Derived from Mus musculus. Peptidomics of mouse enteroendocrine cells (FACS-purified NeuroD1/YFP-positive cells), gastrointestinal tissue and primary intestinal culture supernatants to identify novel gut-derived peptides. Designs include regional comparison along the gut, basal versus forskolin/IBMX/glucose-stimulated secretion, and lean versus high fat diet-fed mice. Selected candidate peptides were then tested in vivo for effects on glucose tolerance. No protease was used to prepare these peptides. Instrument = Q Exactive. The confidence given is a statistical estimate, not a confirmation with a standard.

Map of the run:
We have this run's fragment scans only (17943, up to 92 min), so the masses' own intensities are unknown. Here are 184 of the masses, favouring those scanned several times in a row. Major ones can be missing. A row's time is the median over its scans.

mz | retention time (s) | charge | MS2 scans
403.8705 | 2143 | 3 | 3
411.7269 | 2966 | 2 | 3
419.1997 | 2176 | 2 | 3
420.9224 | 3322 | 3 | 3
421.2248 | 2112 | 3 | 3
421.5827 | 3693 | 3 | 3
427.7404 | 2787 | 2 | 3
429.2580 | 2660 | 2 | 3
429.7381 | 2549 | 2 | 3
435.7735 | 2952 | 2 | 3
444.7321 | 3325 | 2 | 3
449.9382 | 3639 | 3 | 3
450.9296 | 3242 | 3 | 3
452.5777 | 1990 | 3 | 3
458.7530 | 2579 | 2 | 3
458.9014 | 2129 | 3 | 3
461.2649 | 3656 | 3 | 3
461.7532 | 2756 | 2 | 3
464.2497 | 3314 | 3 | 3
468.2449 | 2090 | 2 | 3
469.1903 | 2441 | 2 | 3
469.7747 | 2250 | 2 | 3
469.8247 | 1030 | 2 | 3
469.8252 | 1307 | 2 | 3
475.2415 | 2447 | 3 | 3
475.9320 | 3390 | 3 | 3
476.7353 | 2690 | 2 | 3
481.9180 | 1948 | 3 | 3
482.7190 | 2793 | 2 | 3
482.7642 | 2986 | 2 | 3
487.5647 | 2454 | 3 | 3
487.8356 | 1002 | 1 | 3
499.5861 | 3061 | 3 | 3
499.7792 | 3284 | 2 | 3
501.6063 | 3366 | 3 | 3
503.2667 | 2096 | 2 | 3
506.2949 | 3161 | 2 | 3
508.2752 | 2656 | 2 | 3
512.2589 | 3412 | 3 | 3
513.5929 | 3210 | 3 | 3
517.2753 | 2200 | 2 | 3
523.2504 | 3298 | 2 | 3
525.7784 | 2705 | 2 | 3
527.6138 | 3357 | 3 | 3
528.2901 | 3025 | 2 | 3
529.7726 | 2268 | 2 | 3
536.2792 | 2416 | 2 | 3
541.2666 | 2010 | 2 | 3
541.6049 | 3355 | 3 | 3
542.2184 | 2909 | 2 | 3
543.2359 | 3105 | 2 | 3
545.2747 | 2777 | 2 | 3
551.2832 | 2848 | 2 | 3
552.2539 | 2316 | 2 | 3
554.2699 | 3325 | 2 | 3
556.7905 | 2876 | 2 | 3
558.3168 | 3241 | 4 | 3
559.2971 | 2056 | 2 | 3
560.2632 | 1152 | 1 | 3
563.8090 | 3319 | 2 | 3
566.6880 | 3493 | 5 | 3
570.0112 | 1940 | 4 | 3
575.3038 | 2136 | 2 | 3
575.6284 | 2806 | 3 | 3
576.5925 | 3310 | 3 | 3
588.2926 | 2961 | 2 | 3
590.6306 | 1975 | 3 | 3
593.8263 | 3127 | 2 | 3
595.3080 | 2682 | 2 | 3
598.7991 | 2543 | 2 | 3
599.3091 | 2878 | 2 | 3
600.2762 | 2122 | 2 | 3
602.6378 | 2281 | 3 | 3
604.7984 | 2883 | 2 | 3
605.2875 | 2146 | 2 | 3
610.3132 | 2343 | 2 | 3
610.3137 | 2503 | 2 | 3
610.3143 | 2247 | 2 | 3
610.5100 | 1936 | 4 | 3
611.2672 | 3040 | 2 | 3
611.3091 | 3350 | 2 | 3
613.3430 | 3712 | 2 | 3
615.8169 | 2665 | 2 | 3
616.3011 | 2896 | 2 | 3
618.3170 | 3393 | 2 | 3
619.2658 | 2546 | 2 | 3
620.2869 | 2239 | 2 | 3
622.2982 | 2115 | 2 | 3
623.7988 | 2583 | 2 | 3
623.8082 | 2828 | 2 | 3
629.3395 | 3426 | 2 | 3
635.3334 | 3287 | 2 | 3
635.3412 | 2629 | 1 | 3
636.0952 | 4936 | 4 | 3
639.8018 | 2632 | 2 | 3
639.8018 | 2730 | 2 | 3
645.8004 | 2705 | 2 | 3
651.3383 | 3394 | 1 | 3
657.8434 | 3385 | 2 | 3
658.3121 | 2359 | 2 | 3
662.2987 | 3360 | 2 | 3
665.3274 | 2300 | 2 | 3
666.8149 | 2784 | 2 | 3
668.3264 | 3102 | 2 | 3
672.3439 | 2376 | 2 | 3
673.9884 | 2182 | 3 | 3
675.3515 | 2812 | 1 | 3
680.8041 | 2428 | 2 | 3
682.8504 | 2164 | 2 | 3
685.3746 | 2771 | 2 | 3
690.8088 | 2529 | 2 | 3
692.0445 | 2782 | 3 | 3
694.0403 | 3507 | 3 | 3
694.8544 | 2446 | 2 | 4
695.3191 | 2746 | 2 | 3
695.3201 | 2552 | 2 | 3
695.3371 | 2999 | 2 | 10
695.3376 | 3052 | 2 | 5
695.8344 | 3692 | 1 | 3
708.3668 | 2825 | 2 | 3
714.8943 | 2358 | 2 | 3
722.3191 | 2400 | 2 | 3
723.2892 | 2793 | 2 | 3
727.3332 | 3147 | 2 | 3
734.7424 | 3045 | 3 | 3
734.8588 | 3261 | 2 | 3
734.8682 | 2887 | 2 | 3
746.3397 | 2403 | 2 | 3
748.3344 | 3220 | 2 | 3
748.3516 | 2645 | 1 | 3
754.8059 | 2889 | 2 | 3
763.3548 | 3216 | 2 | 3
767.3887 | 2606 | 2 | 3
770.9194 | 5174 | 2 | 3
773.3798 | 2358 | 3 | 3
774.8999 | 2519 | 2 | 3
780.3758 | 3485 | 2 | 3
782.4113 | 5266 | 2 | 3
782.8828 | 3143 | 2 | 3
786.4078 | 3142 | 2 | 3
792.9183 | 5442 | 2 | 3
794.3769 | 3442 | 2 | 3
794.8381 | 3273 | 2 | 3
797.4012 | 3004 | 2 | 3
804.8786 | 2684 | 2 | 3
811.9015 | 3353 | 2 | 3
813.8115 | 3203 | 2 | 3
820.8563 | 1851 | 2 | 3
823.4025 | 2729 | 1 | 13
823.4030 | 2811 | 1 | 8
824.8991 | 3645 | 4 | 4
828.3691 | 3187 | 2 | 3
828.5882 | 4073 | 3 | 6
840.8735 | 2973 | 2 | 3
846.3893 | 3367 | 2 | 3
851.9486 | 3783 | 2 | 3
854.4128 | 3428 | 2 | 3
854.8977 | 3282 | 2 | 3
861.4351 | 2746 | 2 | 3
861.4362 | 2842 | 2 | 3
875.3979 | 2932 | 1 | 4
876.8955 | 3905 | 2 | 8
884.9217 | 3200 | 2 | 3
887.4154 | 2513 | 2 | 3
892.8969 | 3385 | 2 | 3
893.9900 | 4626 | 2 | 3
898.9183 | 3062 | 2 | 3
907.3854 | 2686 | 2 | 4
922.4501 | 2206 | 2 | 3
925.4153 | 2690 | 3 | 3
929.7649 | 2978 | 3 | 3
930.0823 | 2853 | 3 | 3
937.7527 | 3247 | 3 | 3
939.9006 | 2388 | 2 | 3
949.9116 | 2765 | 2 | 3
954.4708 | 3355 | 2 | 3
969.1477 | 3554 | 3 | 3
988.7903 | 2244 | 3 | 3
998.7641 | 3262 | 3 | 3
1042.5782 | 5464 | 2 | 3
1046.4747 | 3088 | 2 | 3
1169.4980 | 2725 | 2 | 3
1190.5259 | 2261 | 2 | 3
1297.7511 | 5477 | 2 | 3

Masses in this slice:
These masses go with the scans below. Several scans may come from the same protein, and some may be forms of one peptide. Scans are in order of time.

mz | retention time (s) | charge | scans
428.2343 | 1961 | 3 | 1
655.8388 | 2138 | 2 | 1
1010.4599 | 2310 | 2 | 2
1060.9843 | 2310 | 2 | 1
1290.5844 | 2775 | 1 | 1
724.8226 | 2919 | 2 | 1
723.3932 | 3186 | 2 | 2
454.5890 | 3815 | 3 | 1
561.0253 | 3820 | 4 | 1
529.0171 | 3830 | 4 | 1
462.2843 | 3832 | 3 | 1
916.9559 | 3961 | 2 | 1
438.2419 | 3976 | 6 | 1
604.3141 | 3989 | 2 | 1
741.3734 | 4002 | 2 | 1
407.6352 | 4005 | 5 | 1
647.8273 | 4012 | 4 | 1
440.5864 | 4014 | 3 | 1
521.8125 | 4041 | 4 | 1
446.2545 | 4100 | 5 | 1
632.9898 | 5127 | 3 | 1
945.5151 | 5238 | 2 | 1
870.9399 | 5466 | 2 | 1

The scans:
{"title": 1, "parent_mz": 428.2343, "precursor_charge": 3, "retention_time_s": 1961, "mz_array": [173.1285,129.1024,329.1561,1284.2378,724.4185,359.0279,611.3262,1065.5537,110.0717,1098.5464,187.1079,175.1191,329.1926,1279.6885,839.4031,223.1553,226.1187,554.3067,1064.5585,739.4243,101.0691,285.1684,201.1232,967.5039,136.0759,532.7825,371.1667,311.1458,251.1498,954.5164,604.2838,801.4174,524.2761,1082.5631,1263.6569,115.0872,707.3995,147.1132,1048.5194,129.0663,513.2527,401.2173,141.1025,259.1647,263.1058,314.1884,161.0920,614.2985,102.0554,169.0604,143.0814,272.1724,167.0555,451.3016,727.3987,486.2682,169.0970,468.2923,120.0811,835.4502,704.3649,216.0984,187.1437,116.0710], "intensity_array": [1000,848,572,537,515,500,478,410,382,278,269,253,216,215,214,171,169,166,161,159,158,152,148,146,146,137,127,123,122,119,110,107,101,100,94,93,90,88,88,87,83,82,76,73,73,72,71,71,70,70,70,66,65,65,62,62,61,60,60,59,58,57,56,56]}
Top candidate: SLQTNKGPQPGR
Reliability: 0.99
Other contenders: none
From: Vacuolar protein-sorting-associated protein 36 (Vps36, Q91XD6)
Fragment annotation: {"175.1191": "y1", "329.1926": "y3", "554.3067": "y5", "611.3262": "y6", "739.4243": "y7", "1082.5631": "y10", "201.1232": "b2", "954.5164": "b9", "1064.5585": "y10-H2O", "1065.5537": "y10-NH3", "532.7825": "y10-H2O²⁺", "173.1285": "a2", "401.2173": "int. TNKG"}

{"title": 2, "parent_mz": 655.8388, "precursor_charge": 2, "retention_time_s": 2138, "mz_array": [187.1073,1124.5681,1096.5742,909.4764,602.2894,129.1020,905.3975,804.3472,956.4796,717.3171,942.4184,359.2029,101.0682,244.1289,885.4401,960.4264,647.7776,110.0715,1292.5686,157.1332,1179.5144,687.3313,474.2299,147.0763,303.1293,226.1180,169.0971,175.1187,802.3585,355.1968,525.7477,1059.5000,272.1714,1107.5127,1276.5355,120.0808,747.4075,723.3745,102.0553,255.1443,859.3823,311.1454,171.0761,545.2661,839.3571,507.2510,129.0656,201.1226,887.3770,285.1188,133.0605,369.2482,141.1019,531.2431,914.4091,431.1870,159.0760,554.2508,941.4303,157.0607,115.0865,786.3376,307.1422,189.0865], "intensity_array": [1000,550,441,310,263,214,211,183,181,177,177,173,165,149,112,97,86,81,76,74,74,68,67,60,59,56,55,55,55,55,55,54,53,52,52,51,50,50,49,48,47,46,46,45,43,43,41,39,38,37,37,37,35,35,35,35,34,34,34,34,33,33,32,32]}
Top candidate: SSQVPRTEAPAPA
Reliability: 0.90
Other contenders: none
From: PDZ and LIM domain protein 7 (Pdlim7, Q3TJD7)
Fragment annotation: {"187.1073": "y2", "355.1968": "y4", "909.4764": "y9", "303.1293": "b3", "885.4401": "b8", "956.4796": "b9", "1124.5681": "b11", "169.0971": "y2-H2O", "157.0607": "b2-H2O", "285.1188": "b3-H2O", "147.0763": "a2", "1096.5742": "a11", "102.0553": "immonium E"}

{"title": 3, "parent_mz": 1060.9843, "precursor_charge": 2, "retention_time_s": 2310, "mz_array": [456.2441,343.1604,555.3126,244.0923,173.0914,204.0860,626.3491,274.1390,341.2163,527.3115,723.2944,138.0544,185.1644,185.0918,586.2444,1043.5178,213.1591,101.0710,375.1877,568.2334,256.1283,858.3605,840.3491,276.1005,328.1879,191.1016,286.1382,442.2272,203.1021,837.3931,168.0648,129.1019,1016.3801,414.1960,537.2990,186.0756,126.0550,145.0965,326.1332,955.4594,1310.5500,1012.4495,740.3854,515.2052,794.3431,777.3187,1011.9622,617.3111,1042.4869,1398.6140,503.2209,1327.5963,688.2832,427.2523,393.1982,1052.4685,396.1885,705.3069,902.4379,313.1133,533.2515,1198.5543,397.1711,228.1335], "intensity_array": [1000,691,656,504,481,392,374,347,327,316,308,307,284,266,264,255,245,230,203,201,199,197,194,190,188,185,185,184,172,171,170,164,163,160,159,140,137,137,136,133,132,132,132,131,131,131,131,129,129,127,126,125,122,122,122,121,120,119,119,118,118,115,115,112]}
Top candidate: LVQDVANNTNEEAGDGTTTAT
Reliability: 0.99
Other contenders: none
From: 60 kDa heat shock protein, mitochondrial (Hspd1, P63038)
Fragment annotation: {"191.1016": "y2", "393.1982": "y4", "794.3431": "y9", "213.1591": "b2", "341.2163": "b3", "456.2441": "b4", "555.3126": "b5", "626.3491": "b6", "740.3854": "b7", "1198.5543": "b11", "1327.5963": "b12", "173.0914": "y2-H2O", "274.1390": "y3-H2O", "375.1877": "y4-H2O", "533.2515": "y6-H2O", "705.3069": "y8-H2O", "537.2990": "b5-H2O", "837.3931": "b8-NH3", "185.1644": "a2", "1052.4685": "prec-NH3²⁺", "244.0923": "int. AGD", "286.1382": "int. DVA", "343.1604": "int. VQD", "414.1960": "int. QDVA", "442.2272": "int. VQDV", "101.0710": "immonium Q"}

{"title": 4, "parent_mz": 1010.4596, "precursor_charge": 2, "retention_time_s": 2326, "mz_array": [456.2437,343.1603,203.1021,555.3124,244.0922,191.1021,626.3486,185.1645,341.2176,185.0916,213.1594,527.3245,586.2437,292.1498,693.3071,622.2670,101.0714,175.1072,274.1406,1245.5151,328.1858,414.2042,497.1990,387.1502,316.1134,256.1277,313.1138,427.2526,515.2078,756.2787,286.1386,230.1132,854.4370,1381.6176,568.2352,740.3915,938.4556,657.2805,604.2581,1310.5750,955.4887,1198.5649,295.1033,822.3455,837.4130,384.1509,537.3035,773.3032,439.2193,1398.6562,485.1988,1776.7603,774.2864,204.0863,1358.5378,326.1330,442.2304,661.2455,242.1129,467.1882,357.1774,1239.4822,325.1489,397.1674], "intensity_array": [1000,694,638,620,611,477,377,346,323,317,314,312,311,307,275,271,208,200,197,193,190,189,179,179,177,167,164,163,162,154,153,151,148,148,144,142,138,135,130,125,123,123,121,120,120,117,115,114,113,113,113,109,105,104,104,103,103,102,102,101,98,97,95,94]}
Compared with scan 3, this peptide measures about 101.05 Da lighter. Recurring here: scan 3's b2, b3, b4, b5, b6, b7 and b11. Shifted by that mass: scan 3's y4 to 292.1498 (y3 here), y9 to 693.3071 (y8 here).
Top candidate: LVQDVANNTNEEAGDGTTTA
Reliability: 0.99
Other contenders: none
From: 60 kDa heat shock protein, mitochondrial (Hspd1, P63038)
Fragment annotation: {"191.1021": "y2", "292.1498": "y3", "622.2670": "y7", "693.3071": "y8", "822.3455": "y9", "213.1594": "b2", "341.2176": "b3", "456.2437": "b4", "555.3124": "b5", "626.3486": "b6", "740.3915": "b7", "854.4370": "b8", "955.4887": "b9", "1198.5649": "b11", "1398.6562": "b13", "274.1406": "y3-H2O", "604.2581": "y7-H2O", "439.2193": "b4-NH3", "537.3035": "b5-H2O", "837.4130": "b8-NH3", "938.4556": "b9-NH3", "1310.5750": "b12-NH3", "1381.6176": "b13-NH3", "185.1645": "a2", "175.1072": "int. TT-CO", "185.0916": "int. TT-H2O", "203.1021": "int. TT", "244.0922": "int. QD", "286.1386": "int. DVA", "343.1603": "int. VQD", "387.1502": "int. EEAG", "442.2304": "int. VQDV", "101.0714": "immonium Q"}

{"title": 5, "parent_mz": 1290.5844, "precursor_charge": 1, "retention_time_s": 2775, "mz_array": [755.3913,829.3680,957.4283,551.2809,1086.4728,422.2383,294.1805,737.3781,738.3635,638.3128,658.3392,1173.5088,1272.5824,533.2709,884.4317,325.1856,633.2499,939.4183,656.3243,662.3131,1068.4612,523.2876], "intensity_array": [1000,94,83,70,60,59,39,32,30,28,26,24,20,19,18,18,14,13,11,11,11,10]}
Top candidate: ADGYEPPVQESV
Reliability: 0.99
Other contenders: none
From: Small ribosomal subunit protein eS1 (Rps3a, P97351)
Fragment annotation: {"658.3392": "y6", "755.3913": "y7", "884.4317": "y8", "633.2499": "b6", "829.3680": "b8", "957.4283": "b9", "1086.4728": "b10", "1173.5088": "b11", "737.3781": "y7-H2O", "738.3635": "y7-NH3", "939.4183": "b9-H2O", "1068.4612": "b10-H2O", "1272.5824": "prec-H2O", "294.1805": "int. PPV", "325.1856": "int. PVQ", "422.2383": "int. PPVQ", "551.2809": "int. PPVQE", "638.3128": "int. PPVQES"}

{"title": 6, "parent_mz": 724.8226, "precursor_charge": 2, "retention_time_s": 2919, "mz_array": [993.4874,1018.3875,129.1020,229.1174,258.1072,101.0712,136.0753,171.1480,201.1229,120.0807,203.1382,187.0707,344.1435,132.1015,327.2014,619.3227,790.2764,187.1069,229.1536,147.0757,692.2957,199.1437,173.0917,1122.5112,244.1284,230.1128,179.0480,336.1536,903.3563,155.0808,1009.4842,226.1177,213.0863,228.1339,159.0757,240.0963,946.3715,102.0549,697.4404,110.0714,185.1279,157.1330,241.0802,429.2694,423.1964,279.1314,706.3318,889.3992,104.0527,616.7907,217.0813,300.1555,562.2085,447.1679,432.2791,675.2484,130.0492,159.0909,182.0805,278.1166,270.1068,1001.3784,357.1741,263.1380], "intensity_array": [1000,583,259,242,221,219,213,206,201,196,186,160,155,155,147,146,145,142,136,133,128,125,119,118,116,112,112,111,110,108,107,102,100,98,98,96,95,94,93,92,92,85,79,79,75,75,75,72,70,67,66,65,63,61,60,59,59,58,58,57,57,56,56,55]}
Top candidate: SDNKDDDIDIDAI
Reliability: 0.99
Other contenders: none
From: Eukaryotic translation initiation factor 5 (Eif5, P59325)
Fragment annotation: {"132.1015": "y1", "203.1382": "y2", "889.3992": "y8", "675.2484": "b6", "790.2764": "b7", "903.3563": "b8", "1018.3875": "b9", "185.1279": "y2-H2O", "300.1555": "y3-H2O", "1001.3784": "b9-NH3"}

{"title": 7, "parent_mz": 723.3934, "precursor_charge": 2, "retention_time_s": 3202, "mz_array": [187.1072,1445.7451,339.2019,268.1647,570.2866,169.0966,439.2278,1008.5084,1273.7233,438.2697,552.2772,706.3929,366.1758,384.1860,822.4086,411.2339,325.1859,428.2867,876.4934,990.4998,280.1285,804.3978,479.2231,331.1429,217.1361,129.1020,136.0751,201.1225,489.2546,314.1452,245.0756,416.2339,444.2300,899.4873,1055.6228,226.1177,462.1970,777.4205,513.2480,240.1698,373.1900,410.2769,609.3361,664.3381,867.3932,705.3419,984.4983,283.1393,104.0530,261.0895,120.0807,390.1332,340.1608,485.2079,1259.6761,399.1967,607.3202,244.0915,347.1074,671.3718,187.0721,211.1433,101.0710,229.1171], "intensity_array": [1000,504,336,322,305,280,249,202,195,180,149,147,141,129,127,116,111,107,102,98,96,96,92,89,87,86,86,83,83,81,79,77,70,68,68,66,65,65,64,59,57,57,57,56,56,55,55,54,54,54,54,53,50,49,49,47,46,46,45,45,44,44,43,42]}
Top candidate: AVPAVPGAGGVPGAGTPA
Reliability: 0.90
Other contenders: none
From: Elastin (Eln, P54320)
Fragment annotation: {"187.1072": "y2", "570.2866": "y7", "1008.5084": "y13", "268.1647": "b3", "339.2019": "b4", "438.2697": "b5", "777.4205": "b10", "876.4934": "b11", "1259.6761": "b16", "169.0966": "y2-H2O", "552.2772": "y7-H2O", "990.4998": "y13-H2O", "240.1698": "a3", "410.2769": "a5", "226.1177": "int. PGA", "283.1393": "int. PGAG", "325.1859": "int. AVPG", "340.1608": "int. PGAGG", "384.1860": "int. PGAGT", "439.2278": "int. PGAGGV"}

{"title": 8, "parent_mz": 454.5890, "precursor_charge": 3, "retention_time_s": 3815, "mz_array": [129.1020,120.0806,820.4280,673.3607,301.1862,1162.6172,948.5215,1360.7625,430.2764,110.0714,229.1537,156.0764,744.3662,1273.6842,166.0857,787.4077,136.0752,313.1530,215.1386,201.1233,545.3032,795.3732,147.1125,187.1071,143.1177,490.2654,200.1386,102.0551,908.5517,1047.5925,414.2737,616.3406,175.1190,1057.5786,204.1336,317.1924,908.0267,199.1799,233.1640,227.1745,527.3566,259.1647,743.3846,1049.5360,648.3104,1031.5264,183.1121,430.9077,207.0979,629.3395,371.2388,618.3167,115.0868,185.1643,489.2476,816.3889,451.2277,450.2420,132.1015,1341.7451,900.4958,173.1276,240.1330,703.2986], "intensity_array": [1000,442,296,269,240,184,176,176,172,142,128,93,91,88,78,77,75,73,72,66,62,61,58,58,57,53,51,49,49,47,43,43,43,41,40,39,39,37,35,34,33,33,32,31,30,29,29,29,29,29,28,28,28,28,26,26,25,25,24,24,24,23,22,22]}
Top candidate: AKDVKFGADARAL
Reliability: 0.99
Other contenders: none
From: 60 kDa heat shock protein, mitochondrial (Hspd1, P63038)
Fragment annotation: {"132.1015": "y1", "430.2764": "y4", "545.3032": "y5", "616.3406": "y6", "673.3607": "y7", "820.4280": "y8", "948.5215": "y9", "1047.5925": "y10", "1162.6172": "y11", "430.9077": "y12³⁺", "200.1386": "b2", "1273.6842": "y12-NH3", "183.1121": "b2-NH3", "490.2654": "int. DVKF", "120.0806": "immonium F"}

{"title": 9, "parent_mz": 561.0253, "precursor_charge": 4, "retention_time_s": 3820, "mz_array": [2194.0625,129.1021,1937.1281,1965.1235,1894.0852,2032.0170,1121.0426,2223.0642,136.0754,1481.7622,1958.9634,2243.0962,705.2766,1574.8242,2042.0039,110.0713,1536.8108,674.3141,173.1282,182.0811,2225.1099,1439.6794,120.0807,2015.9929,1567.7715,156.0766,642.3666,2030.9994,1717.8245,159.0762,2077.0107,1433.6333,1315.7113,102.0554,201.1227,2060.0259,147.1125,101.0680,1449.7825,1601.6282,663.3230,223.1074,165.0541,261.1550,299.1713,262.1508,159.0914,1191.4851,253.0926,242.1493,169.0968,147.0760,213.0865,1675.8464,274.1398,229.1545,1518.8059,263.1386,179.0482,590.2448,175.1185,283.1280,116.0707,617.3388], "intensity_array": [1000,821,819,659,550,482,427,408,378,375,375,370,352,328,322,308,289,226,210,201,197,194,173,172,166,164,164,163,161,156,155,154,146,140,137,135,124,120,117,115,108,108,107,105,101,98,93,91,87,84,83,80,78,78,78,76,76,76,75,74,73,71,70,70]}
Top candidate: SSGRSDDNRESLEKRIQTY
Reliability: 0.90
Other contenders: none
From: UMP-CMP kinase (Cmpk1, Q9DBP5)
Fragment annotation: {"182.0811": "y1", "283.1280": "y2", "1536.8108": "y12", "590.2448": "b6", "705.2766": "b7", "1191.4851": "b11", "1433.6333": "b13", "1717.8245": "b15", "1958.9634": "b17", "2060.0259": "b18", "1518.8059": "y12-H2O", "2042.0039": "b18-H2O", "147.0760": "a2", "2032.0170": "a18", "1121.0426": "prec²⁺", "102.0554": "immonium E", "136.0754": "immonium Y"}

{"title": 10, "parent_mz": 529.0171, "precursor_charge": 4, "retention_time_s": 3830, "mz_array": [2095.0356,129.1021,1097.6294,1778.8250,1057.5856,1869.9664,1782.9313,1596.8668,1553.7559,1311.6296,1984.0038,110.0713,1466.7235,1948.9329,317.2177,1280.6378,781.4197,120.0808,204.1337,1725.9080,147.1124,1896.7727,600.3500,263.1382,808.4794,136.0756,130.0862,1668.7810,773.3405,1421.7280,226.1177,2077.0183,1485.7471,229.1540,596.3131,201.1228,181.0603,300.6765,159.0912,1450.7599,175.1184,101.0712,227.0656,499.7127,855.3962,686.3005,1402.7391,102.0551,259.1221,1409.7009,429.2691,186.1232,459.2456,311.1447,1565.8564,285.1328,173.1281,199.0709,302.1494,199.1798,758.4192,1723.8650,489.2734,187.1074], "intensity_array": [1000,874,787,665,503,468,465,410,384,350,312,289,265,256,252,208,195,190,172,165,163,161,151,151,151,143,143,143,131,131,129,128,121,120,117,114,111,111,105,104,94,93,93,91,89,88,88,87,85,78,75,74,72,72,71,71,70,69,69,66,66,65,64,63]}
Top candidate: QDSGEVREDLRLPEGDLGK
Reliability: 0.99
Other contenders: none
From: Eukaryotic translation initiation factor 5A-1 (Eif5a, P63242)
Fragment annotation: {"147.1124": "y1", "204.1337": "y2", "317.2177": "y3", "1097.6294": "y10", "1596.8668": "y14", "1725.9080": "y15", "1782.9313": "y16", "1869.9664": "y17", "129.1021": "y1-H2O", "130.0862": "y1-NH3", "186.1232": "y2-H2O", "187.1074": "y2-NH3", "227.0656": "b2-NH3", "499.7127": "b9-H2O²⁺", "1778.8250": "b16-H2O", "1948.9329": "b18-H2O", "101.0712": "a1", "102.0551": "immonium E"}

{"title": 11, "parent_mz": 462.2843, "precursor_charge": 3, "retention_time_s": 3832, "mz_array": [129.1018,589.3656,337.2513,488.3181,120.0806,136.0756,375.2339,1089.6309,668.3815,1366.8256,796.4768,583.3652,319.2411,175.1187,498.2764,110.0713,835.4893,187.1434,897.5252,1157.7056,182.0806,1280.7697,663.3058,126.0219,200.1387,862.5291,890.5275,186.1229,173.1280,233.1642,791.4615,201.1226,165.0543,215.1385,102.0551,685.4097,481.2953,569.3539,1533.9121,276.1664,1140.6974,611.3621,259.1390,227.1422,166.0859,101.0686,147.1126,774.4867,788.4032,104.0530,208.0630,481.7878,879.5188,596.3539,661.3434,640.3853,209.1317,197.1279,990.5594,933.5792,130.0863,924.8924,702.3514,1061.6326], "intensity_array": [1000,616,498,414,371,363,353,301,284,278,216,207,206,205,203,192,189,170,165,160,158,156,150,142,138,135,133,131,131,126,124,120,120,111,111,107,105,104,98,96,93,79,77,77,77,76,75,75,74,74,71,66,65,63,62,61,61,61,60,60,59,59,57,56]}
Top candidate: NIRNIGKTLVTR
Reliability: 0.99
Other contenders: none
From: Small ribosomal subunit protein eS1 (Rps3a, P97351)
Fragment annotation: {"175.1187": "y1", "276.1664": "y2", "375.2339": "y3", "488.3181": "y4", "589.3656": "y5", "774.4867": "y7", "1157.7056": "y10", "498.2764": "b4", "611.3621": "b5", "668.3815": "b6", "796.4768": "b7", "897.5252": "b8", "259.1390": "y2-NH3", "879.5188": "b8-H2O", "200.1387": "a2", "583.3652": "a5", "640.3853": "a6"}

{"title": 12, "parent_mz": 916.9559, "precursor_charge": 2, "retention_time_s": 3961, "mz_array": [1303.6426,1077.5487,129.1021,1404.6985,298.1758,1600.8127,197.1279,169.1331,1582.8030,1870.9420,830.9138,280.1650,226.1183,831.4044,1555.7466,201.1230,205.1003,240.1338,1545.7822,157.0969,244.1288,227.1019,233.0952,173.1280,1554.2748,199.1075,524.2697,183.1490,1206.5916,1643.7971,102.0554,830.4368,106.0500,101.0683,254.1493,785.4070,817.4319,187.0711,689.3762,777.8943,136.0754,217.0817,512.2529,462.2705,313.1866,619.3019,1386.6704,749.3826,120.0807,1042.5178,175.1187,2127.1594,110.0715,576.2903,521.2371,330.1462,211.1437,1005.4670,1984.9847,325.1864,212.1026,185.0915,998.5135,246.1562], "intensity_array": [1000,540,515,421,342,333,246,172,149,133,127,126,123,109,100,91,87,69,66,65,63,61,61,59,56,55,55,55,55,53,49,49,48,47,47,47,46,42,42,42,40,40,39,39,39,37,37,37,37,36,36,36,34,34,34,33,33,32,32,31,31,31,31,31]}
Top candidate: TMPVTPEPYQLC(cam)AVAR
Reliability: 0.99
Other contenders: none
From: Cytochrome P450 2D26 (Cyp2d26, Q8CIM7)
Fragment annotation: {"175.1187": "y1", "246.1562": "y2", "576.2903": "y5", "689.3762": "y6", "817.4319": "y7", "1077.5487": "y9", "1206.5916": "y10", "1303.6426": "y11", "1404.6985": "y12", "1600.8127": "y14", "233.0952": "b2", "330.1462": "b3", "1386.6704": "y12-H2O", "1582.8030": "y14-H2O", "512.2529": "b5-H2O", "205.1003": "a2", "169.1331": "int. PV-CO", "173.1280": "int. VT-CO", "197.1279": "int. PV", "199.1075": "int. TP", "201.1230": "int. VT", "227.1019": "int. PE", "280.1650": "int. PVT-H2O", "298.1758": "int. PVT", "524.2697": "int. PVTPE", "102.0554": "immonium E", "136.0754": "immonium Y"}

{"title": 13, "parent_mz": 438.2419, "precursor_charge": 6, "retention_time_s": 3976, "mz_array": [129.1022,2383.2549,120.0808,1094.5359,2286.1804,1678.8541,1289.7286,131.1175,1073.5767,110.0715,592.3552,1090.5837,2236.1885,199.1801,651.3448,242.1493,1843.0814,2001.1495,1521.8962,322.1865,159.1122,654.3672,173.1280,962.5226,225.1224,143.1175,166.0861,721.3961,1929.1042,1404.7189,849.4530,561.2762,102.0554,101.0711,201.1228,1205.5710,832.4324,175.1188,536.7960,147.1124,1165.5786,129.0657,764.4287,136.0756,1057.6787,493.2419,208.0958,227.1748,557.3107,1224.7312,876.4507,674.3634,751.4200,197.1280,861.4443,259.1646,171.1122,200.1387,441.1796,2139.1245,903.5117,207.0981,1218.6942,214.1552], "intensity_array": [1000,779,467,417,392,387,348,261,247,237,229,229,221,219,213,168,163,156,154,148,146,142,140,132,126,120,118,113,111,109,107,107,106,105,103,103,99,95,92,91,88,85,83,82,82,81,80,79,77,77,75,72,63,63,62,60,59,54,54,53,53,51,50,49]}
Top candidate: LQPGSQRKPPMDAKQIQEARKAF
Reliability: 0.90
Other contenders: none
From: Glutathione S-transferase A1 (Gsta1, P13745)
Fragment annotation: {"166.0861": "y1", "592.3552": "y5", "721.3961": "y6", "849.4530": "y7", "1090.5837": "y9", "1218.6942": "y10", "1289.7286": "y11", "2286.1804": "y20", "2383.2549": "y21", "242.1493": "b2", "832.4324": "y7-NH3", "1073.5767": "y9-NH3", "225.1224": "b2-NH3", "536.7960": "b10-NH3²⁺", "214.1552": "a2", "441.1796": "int. PPMD", "654.3672": "int. PGSQRK", "101.0711": "immonium Q", "102.0554": "immonium E", "120.0808": "immonium F"}

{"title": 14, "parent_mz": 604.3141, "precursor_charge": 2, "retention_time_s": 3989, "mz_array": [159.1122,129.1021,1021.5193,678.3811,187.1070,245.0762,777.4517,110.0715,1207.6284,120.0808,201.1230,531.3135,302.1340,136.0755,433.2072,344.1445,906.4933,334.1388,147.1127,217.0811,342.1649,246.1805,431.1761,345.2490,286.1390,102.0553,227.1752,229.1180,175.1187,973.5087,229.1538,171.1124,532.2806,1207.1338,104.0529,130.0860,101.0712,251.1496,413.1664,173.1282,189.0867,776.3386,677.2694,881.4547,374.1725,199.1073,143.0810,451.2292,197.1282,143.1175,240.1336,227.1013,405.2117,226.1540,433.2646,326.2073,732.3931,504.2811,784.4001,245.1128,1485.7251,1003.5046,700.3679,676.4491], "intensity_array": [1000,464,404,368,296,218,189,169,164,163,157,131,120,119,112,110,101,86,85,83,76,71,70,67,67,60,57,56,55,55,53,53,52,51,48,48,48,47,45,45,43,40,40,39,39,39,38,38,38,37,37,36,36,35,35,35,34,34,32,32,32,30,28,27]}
Top candidate: SVDEVFGEVVK
Reliability: 0.99
Other contenders: none
From: UMP-CMP kinase (Cmpk1, Q9DBP5)
Fragment annotation: {"147.1127": "y1", "246.1805": "y2", "345.2490": "y3", "531.3135": "y5", "678.3811": "y6", "777.4517": "y7", "906.4933": "y8", "1021.5193": "y9", "187.1070": "b2", "302.1340": "b3", "431.1761": "b4", "129.1021": "y1-H2O", "130.0860": "y1-NH3", "229.1538": "y2-NH3", "1003.5046": "y9-H2O", "413.1664": "b4-H2O", "159.1122": "a2", "201.1230": "int. EV-CO", "217.0811": "int. DE-CO", "229.1180": "int. EV", "245.0762": "int. DE", "286.1390": "int. GEV", "334.1388": "int. FGE", "344.1445": "int. VDE", "433.2072": "int. EVFG", "102.0553": "immonium E", "120.0808": "immonium F"}

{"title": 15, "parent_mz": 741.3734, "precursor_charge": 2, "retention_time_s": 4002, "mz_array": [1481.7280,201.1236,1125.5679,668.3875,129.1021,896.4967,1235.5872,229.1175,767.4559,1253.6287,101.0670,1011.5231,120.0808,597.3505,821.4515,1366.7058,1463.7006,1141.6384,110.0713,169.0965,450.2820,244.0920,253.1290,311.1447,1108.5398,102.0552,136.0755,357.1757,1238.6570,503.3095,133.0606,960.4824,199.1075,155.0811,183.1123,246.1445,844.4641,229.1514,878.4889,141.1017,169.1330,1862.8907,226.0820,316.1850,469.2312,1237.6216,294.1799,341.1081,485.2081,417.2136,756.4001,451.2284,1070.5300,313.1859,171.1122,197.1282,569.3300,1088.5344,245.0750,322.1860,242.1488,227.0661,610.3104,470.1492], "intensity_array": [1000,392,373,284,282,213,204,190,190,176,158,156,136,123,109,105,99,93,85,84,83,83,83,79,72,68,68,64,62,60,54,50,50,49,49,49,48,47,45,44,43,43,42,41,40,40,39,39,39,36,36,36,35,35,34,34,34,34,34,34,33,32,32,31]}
Top candidate: DLQNDEVAFRKF
Reliability: 0.99
Other contenders: none
From: Small ribosomal subunit protein eS1 (Rps3a, P97351)
Fragment annotation: {"294.1799": "y2", "450.2820": "y3", "597.3505": "y4", "668.3875": "y5", "767.4559": "y6", "896.4967": "y7", "1011.5231": "y8", "1125.5679": "y9", "1253.6287": "y10", "1366.7058": "y11", "229.1175": "b2", "357.1757": "b3", "878.4889": "y7-H2O", "1108.5398": "y9-NH3", "201.1236": "a2", "1481.7280": "prec", "171.1122": "int. VA", "227.0661": "int. DE-H2O", "242.1488": "int. LQ", "245.0750": "int. DE", "503.3095": "int. AFRK", "102.0552": "immonium E", "120.0808": "immonium F"}

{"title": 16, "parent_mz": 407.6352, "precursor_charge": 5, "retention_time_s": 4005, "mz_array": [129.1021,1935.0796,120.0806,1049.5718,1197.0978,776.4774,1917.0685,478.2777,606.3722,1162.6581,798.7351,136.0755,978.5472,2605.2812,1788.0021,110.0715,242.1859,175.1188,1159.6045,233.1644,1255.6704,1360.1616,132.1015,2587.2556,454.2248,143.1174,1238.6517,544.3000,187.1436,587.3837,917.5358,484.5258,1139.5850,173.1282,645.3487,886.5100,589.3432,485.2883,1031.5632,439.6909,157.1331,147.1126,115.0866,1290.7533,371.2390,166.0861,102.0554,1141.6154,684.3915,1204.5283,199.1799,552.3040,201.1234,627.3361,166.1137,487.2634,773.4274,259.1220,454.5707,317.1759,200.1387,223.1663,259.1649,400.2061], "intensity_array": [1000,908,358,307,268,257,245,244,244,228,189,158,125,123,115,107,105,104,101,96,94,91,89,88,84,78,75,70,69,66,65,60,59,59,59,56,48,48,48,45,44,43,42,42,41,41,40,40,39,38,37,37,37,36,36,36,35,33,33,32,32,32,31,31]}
Top candidate: VTRTQGTKIASDGLKGRVF
Reliability: 0.99
Other contenders: none
From: Small ribosomal subunit protein eS1 (Rps3a, P97351)
Fragment annotation: {"166.0861": "y1", "478.2777": "y4", "606.3722": "y5", "776.4774": "y7", "1049.5718": "y10", "1162.6581": "y11", "1290.7533": "y12", "1935.0796": "y18", "201.1234": "b2", "589.3432": "y5-NH3", "1031.5632": "y10-H2O", "1917.0685": "y18-H2O", "173.1282": "a2", "242.1859": "int. KI", "487.2634": "int. TRTQ", "120.0806": "immonium F"}

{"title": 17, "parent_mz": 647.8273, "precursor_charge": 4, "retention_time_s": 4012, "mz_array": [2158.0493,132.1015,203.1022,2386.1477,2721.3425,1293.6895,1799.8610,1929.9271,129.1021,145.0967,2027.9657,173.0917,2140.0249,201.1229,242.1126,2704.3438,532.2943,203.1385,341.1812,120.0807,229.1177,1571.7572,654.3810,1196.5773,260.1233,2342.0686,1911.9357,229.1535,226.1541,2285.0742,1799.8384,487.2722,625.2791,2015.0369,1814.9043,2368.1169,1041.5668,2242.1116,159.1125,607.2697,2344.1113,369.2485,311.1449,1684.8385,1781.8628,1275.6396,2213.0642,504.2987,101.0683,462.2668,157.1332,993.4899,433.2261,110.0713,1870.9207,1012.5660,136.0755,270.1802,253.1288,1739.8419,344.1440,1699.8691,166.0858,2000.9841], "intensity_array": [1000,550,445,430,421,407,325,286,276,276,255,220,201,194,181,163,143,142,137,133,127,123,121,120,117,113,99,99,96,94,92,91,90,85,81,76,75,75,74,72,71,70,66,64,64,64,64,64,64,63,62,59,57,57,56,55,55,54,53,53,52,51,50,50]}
Against scan 6, this peptide measures about 1139.65 Da heavier. The peaks in common include scan 6's y1 and y2. Shifted by that mass: scan 6's b6 to 1814.9043 (b17 here), b7 to 1929.9271 (b18 here), b9 to 2158.0493 (b20 here).
Top candidate: TASVPKVETVKSDNKDDDIDIDAI
Reliability: 0.90
Other contenders: none
From: Eukaryotic translation initiation factor 5 (Eif5, P59325)
Fragment annotation: {"132.1015": "y1", "203.1385": "y2", "173.0917": "b2", "260.1233": "b3", "1012.5660": "b10", "1699.8691": "b16", "1814.9043": "b17", "1929.9271": "b18", "2158.0493": "b20", "2386.1477": "b22", "2213.0642": "y20-NH3", "242.1126": "b3-H2O", "341.1812": "b4-H2O", "1911.9357": "b18-H2O", "2140.0249": "b20-H2O", "145.0967": "a2", "201.1229": "int. TV", "226.1541": "int. PK", "229.1177": "int. VE", "344.1440": "int. DDI", "654.3810": "int. PKVETV"}

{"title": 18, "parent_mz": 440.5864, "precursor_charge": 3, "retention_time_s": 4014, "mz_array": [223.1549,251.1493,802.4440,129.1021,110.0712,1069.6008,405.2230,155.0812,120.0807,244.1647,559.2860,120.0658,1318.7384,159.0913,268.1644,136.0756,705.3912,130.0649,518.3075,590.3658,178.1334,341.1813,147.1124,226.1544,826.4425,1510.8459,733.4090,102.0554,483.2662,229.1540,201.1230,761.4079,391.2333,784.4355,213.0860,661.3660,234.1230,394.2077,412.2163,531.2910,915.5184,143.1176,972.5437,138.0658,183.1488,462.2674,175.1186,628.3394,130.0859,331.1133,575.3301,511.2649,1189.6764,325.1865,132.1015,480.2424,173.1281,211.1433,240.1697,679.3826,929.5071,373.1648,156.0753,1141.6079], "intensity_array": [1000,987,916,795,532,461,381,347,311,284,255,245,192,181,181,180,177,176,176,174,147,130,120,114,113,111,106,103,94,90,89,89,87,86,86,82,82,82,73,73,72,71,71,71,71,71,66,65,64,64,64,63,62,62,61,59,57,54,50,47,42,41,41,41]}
Top candidate: HIPGLPDKAFPK
Reliability: 0.99
Other contenders: none
From: Cytochrome P450 2D26 (Cyp2d26, Q8CIM7)
Fragment annotation: {"147.1124": "y1", "244.1647": "y2", "391.2333": "y3", "462.2674": "y4", "590.3658": "y5", "705.3912": "y6", "802.4440": "y7", "915.5184": "y8", "972.5437": "y9", "1069.6008": "y10", "251.1493": "b2", "405.2230": "b4", "518.3075": "b5", "129.1021": "y1-H2O", "130.0859": "y1-NH3", "226.1544": "y2-H2O", "784.4355": "y7-H2O", "223.1549": "a2", "155.0812": "int. PG", "183.1488": "int. IP-CO", "211.1433": "int. IP", "213.0860": "int. PD", "268.1644": "int. IPG", "341.1813": "int. PDK", "412.2163": "int. PDKA", "480.2424": "int. PGLPD", "559.2860": "int. PDKAF", "110.0712": "immonium H", "120.0807": "immonium F"}

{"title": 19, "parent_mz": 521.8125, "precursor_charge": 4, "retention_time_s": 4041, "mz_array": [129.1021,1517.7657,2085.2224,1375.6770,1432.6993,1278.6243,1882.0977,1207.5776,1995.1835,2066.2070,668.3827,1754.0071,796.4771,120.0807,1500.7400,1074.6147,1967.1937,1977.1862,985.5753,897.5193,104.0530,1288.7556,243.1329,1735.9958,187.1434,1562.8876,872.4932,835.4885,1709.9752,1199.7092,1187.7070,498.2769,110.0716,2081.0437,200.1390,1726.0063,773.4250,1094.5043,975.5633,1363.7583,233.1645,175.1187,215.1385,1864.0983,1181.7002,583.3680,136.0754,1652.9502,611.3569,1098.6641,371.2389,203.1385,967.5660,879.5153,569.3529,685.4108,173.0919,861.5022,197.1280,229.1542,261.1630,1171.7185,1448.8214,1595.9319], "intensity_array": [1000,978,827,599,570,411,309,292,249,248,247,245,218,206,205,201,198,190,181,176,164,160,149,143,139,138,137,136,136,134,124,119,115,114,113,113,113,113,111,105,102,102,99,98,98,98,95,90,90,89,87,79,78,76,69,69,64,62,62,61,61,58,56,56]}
Relative to scan 11, this peptide measures about 699.39 Da heavier. Shared peaks include that scan's b4, b5, b6, b7 and b8. Moved by the same mass: that scan's y2 to 975.5633 (y9 here), y3 to 1074.6147 (y10 here), y4 to 1187.7070 (y11 here), y5 to 1288.7556 (y12 here).
Top candidate: NIRNIGKTLVTRTQGTKIA
Reliability: 0.99
Other contenders: none
From: Small ribosomal subunit protein eS1 (Rps3a, P97351)
Fragment annotation: {"203.1385": "y2", "975.5633": "y9", "1074.6147": "y10", "1187.7070": "y11", "1288.7556": "y12", "498.2769": "b4", "611.3569": "b5", "668.3827": "b6", "796.4771": "b7", "897.5193": "b8", "1595.9319": "b14", "1652.9502": "b15", "1754.0071": "b16", "1882.0977": "b17", "1995.1835": "b18", "879.5153": "b8-H2O", "1735.9958": "b16-H2O", "1864.0983": "b17-H2O", "200.1390": "a2", "583.3680": "a5", "1726.0063": "a16", "1967.1937": "a18"}

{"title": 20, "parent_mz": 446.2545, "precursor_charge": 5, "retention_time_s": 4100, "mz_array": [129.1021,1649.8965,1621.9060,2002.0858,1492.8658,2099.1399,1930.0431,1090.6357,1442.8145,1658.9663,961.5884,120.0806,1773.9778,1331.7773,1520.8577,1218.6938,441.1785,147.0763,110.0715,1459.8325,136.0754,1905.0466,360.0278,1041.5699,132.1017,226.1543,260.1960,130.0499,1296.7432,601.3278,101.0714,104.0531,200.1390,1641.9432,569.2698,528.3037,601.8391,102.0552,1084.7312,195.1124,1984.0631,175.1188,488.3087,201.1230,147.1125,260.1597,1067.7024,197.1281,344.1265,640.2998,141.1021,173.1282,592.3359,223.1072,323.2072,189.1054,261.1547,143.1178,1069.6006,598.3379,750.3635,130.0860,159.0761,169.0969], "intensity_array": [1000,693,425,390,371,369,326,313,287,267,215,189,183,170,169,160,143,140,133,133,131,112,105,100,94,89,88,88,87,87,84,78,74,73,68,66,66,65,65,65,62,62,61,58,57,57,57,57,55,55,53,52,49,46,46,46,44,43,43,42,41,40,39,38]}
Top candidate: KPPMDAKQIQEARKAFKIQ
Reliability: 0.99
Other contenders: none
From: Glutathione S-transferase A1 (Gsta1, P13745)
Fragment annotation: {"147.0763": "y1", "260.1597": "y2", "961.5884": "y8", "1090.6357": "y9", "1218.6938": "y10", "1331.7773": "y11", "1459.8325": "y12", "1658.9663": "y14", "1773.9778": "y15", "1905.0466": "y16", "2002.0858": "y17", "2099.1399": "y18", "226.1543": "b2", "323.2072": "b3", "569.2698": "b5", "130.0499": "y1-NH3", "1442.8145": "y12-NH3", "1641.9432": "y14-NH3", "1984.0631": "y17-H2O", "195.1124": "int. PP", "200.1390": "int. AK", "344.1265": "int. PMD", "441.1785": "int. PPMD", "101.0714": "immonium Q", "102.0552": "immonium E", "104.0531": "immonium M", "120.0806": "immonium F"}

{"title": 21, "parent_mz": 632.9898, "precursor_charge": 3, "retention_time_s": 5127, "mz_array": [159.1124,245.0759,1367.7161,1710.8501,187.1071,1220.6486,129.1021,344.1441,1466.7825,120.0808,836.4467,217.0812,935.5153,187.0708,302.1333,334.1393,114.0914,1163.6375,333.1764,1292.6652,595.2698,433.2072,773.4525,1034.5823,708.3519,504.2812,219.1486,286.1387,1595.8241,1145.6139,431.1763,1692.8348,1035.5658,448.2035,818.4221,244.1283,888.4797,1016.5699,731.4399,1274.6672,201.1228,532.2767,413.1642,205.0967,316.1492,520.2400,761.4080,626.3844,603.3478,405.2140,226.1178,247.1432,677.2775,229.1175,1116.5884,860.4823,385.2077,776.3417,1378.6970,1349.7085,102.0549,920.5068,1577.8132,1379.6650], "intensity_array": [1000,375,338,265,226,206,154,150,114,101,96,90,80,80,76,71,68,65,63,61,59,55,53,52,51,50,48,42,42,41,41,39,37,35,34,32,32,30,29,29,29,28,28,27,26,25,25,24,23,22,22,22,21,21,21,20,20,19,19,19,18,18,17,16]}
Relative to scan 14, this peptide measures about 689.33 Da heavier. Shared peaks include that scan's b2, b3 and b4. Shifted by that mass: scan 14's y1 to 836.4467 (y7 here), y2 to 935.5153 (y8 here), y3 to 1034.5823 (y9 here), y5 to 1220.6486 (y11 here), y6 to 1367.7161 (y12 here).
Top candidate: SVDEVFGEVVKIFDKEG
Reliability: 0.99
Other contenders: none
From: UMP-CMP kinase (Cmpk1, Q9DBP5)
Fragment annotation: {"333.1764": "y3", "448.2035": "y4", "595.2698": "y5", "708.3519": "y6", "836.4467": "y7", "935.5153": "y8", "1034.5823": "y9", "1220.6486": "y11", "1367.7161": "y12", "1466.7825": "y13", "1595.8241": "y14", "1710.8501": "y15", "187.1071": "b2", "302.1333": "b3", "431.1763": "b4", "187.0708": "y2-H2O", "316.1492": "y3-NH3", "1016.5699": "y9-H2O", "1145.6139": "y10-H2O", "1349.7085": "y12-H2O", "1577.8132": "y14-H2O", "1692.8348": "y15-H2O", "413.1642": "b4-H2O", "159.1124": "a2", "201.1228": "int. EV-CO", "205.0967": "int. FG", "217.0812": "int. DE-CO", "219.1486": "int. VF-CO", "229.1175": "int. EV", "244.1283": "int. DK", "245.0759": "int. DE", "247.1432": "int. VF", "286.1387": "int. GEV", "334.1393": "int. FGE", "344.1441": "int. VDE", "385.2077": "int. GEVV", "433.2072": "int. EVFG", "504.2812": "int. KIFD", "520.2400": "int. FDKE", "102.0549": "immonium E", "120.0808": "immonium F"}

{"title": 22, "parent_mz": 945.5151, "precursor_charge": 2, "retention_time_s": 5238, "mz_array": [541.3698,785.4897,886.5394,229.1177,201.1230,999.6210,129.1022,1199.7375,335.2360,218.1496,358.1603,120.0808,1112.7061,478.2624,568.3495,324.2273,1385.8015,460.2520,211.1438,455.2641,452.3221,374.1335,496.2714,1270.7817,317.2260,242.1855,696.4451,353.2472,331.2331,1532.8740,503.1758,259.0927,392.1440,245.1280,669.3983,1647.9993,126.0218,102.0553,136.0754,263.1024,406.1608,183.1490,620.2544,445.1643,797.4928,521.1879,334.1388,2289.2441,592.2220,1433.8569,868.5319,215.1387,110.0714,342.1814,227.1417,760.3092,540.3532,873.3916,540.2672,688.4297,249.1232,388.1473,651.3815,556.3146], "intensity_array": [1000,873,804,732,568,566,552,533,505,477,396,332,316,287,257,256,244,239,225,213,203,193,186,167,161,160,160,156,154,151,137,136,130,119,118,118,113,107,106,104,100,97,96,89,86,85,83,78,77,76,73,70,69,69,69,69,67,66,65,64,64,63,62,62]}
Top candidate: VEEFDASLLTPFPLLKA
Reliability: 0.99
Other contenders: none
From: Glutathione S-transferase A1 (Gsta1, P13745)
Fragment annotation: {"218.1496": "y2", "331.2331": "y3", "541.3698": "y5", "785.4897": "y7", "886.5394": "y8", "999.6210": "y9", "1112.7061": "y10", "1199.7375": "y11", "1270.7817": "y12", "1385.8015": "y13", "1532.8740": "y14", "229.1177": "b2", "358.1603": "b3", "620.2544": "b5", "868.5319": "y8-H2O", "760.3092": "b7-H2O", "873.3916": "b8-H2O", "201.1230": "a2", "183.1490": "int. PL-CO", "211.1438": "int. PL", "215.1387": "int. LT", "242.1855": "int. LK", "245.1280": "int. PF", "259.0927": "int. EE", "263.1024": "int. FD", "324.2273": "int. PLL", "334.1388": "int. FDA", "342.1814": "int. PFP", "374.1335": "int. EFD-H2O", "388.1473": "int. EEF-H2O", "392.1440": "int. EFD", "406.1608": "int. EEF", "452.3221": "int. PLLK", "455.2641": "int. PFPL", "521.1879": "int. EEFD", "568.3495": "int. PFPLL", "696.4451": "int. PFPLLK", "102.0553": "immonium E", "120.0808": "immonium F"}

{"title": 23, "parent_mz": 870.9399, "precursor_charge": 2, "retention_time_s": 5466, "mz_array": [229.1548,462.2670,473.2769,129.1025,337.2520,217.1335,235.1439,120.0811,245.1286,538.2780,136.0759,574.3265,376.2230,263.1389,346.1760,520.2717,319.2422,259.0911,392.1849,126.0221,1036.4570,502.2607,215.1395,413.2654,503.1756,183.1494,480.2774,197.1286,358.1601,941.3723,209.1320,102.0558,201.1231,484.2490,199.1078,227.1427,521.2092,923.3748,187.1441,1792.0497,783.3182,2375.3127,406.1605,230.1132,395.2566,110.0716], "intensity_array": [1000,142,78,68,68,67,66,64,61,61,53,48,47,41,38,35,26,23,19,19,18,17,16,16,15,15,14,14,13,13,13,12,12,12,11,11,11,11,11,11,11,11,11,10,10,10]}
Top candidate: YVEEFDASLLTPFPL
Reliability: 0.99
Other contenders: none
From: Glutathione S-transferase A1 (Gsta1, P13745)
Fragment annotation: {"229.1548": "y2", "376.2230": "y3", "473.2769": "y4", "574.3265": "y5", "263.1389": "b2", "392.1849": "b3", "783.3182": "b6", "245.1286": "b2-H2O", "923.3748": "b8-H2O", "1036.4570": "b9-H2O", "235.1439": "a2", "187.1441": "int. LT-CO", "197.1286": "int. LT-H2O", "199.1078": "int. TP", "201.1231": "int. SL", "215.1395": "int. LT", "259.0911": "int. EE", "346.1760": "int. TPF", "358.1601": "int. VEE", "406.1605": "int. EEF", "102.0558": "immonium E", "120.0811": "immonium F", "136.0759": "immonium Y"}

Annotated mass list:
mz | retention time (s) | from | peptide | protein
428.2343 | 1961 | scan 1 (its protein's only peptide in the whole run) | SLQTNKGPQPGR | Vps36 (rests on one peptide)
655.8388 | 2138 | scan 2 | SSQVPRTEAPAPA | Pdlim7
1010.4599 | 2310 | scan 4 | LVQDVANNTNEEAGDGTTTA | Hspd1
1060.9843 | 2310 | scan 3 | LVQDVANNTNEEAGDGTTTAT | Hspd1
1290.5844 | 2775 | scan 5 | ADGYEPPVQESV | Rps3a
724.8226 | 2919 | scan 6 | SDNKDDDIDIDAI | Eif5
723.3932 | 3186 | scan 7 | AVPAVPGAGGVPGAGTPA | Eln
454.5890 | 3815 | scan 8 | AKDVKFGADARAL | Hspd1
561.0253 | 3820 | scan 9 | SSGRSDDNRESLEKRIQTY | Cmpk1
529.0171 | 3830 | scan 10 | QDSGEVREDLRLPEGDLGK | Eif5a
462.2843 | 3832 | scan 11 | NIRNIGKTLVTR | Rps3a
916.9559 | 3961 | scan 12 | TMPVTPEPYQLC(cam)AVAR | Cyp2d26
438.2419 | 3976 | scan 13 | LQPGSQRKPPMDAKQIQEARKAF | Gsta1
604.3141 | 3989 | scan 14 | SVDEVFGEVVK | Cmpk1
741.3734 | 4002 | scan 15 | DLQNDEVAFRKF | Rps3a
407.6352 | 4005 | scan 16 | VTRTQGTKIASDGLKGRVF | Rps3a
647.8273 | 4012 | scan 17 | TASVPKVETVKSDNKDDDIDIDAI | Eif5
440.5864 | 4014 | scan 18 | HIPGLPDKAFPK | Cyp2d26
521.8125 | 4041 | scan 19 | NIRNIGKTLVTRTQGTKIA | Rps3a
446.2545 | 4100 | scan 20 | KPPMDAKQIQEARKAFKIQ | Gsta1
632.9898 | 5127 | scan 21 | SVDEVFGEVVKIFDKEG | Cmpk1
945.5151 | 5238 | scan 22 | VEEFDASLLTPFPLLKA | Gsta1
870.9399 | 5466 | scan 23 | YVEEFDASLLTPFPL | Gsta1

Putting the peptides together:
- Scans 3, 4 and 8: 3 peptides of 60 kDa heat shock protein, mitochondrial (Hspd1, P63038). These scans cover residues 27-39 and 97-117 of its 573 residues.
- Scans 5, 11, 15, 16 and 19: 5 peptides of Small ribosomal subunit protein eS1 (Rps3a, P97351). These scans cover residues 40-67, 73-84 and 253-264 of its 264 residues.
- Scans 6 and 17: 2 peptides of Eukaryotic translation initiation factor 5 (Eif5, P59325). These scans cover residues 406-429 of its 429 residues.
- Scans 9, 14 and 21: 3 peptides of UMP-CMP kinase (Cmpk1, Q9DBP5). These scans cover residues 137-155 and 180-196 of its 196 residues.
- Scans 12 and 18: 2 peptides of Cytochrome P450 2D26 (Cyp2d26, Q8CIM7). These scans cover residues 235-246 and 485-500 of its 500 residues.
- Scans 13, 20, 22 and 23: 4 peptides of Glutathione S-transferase A1 (Gsta1, P13745). These scans cover residues 166-183 and 198-223 of its 223 residues.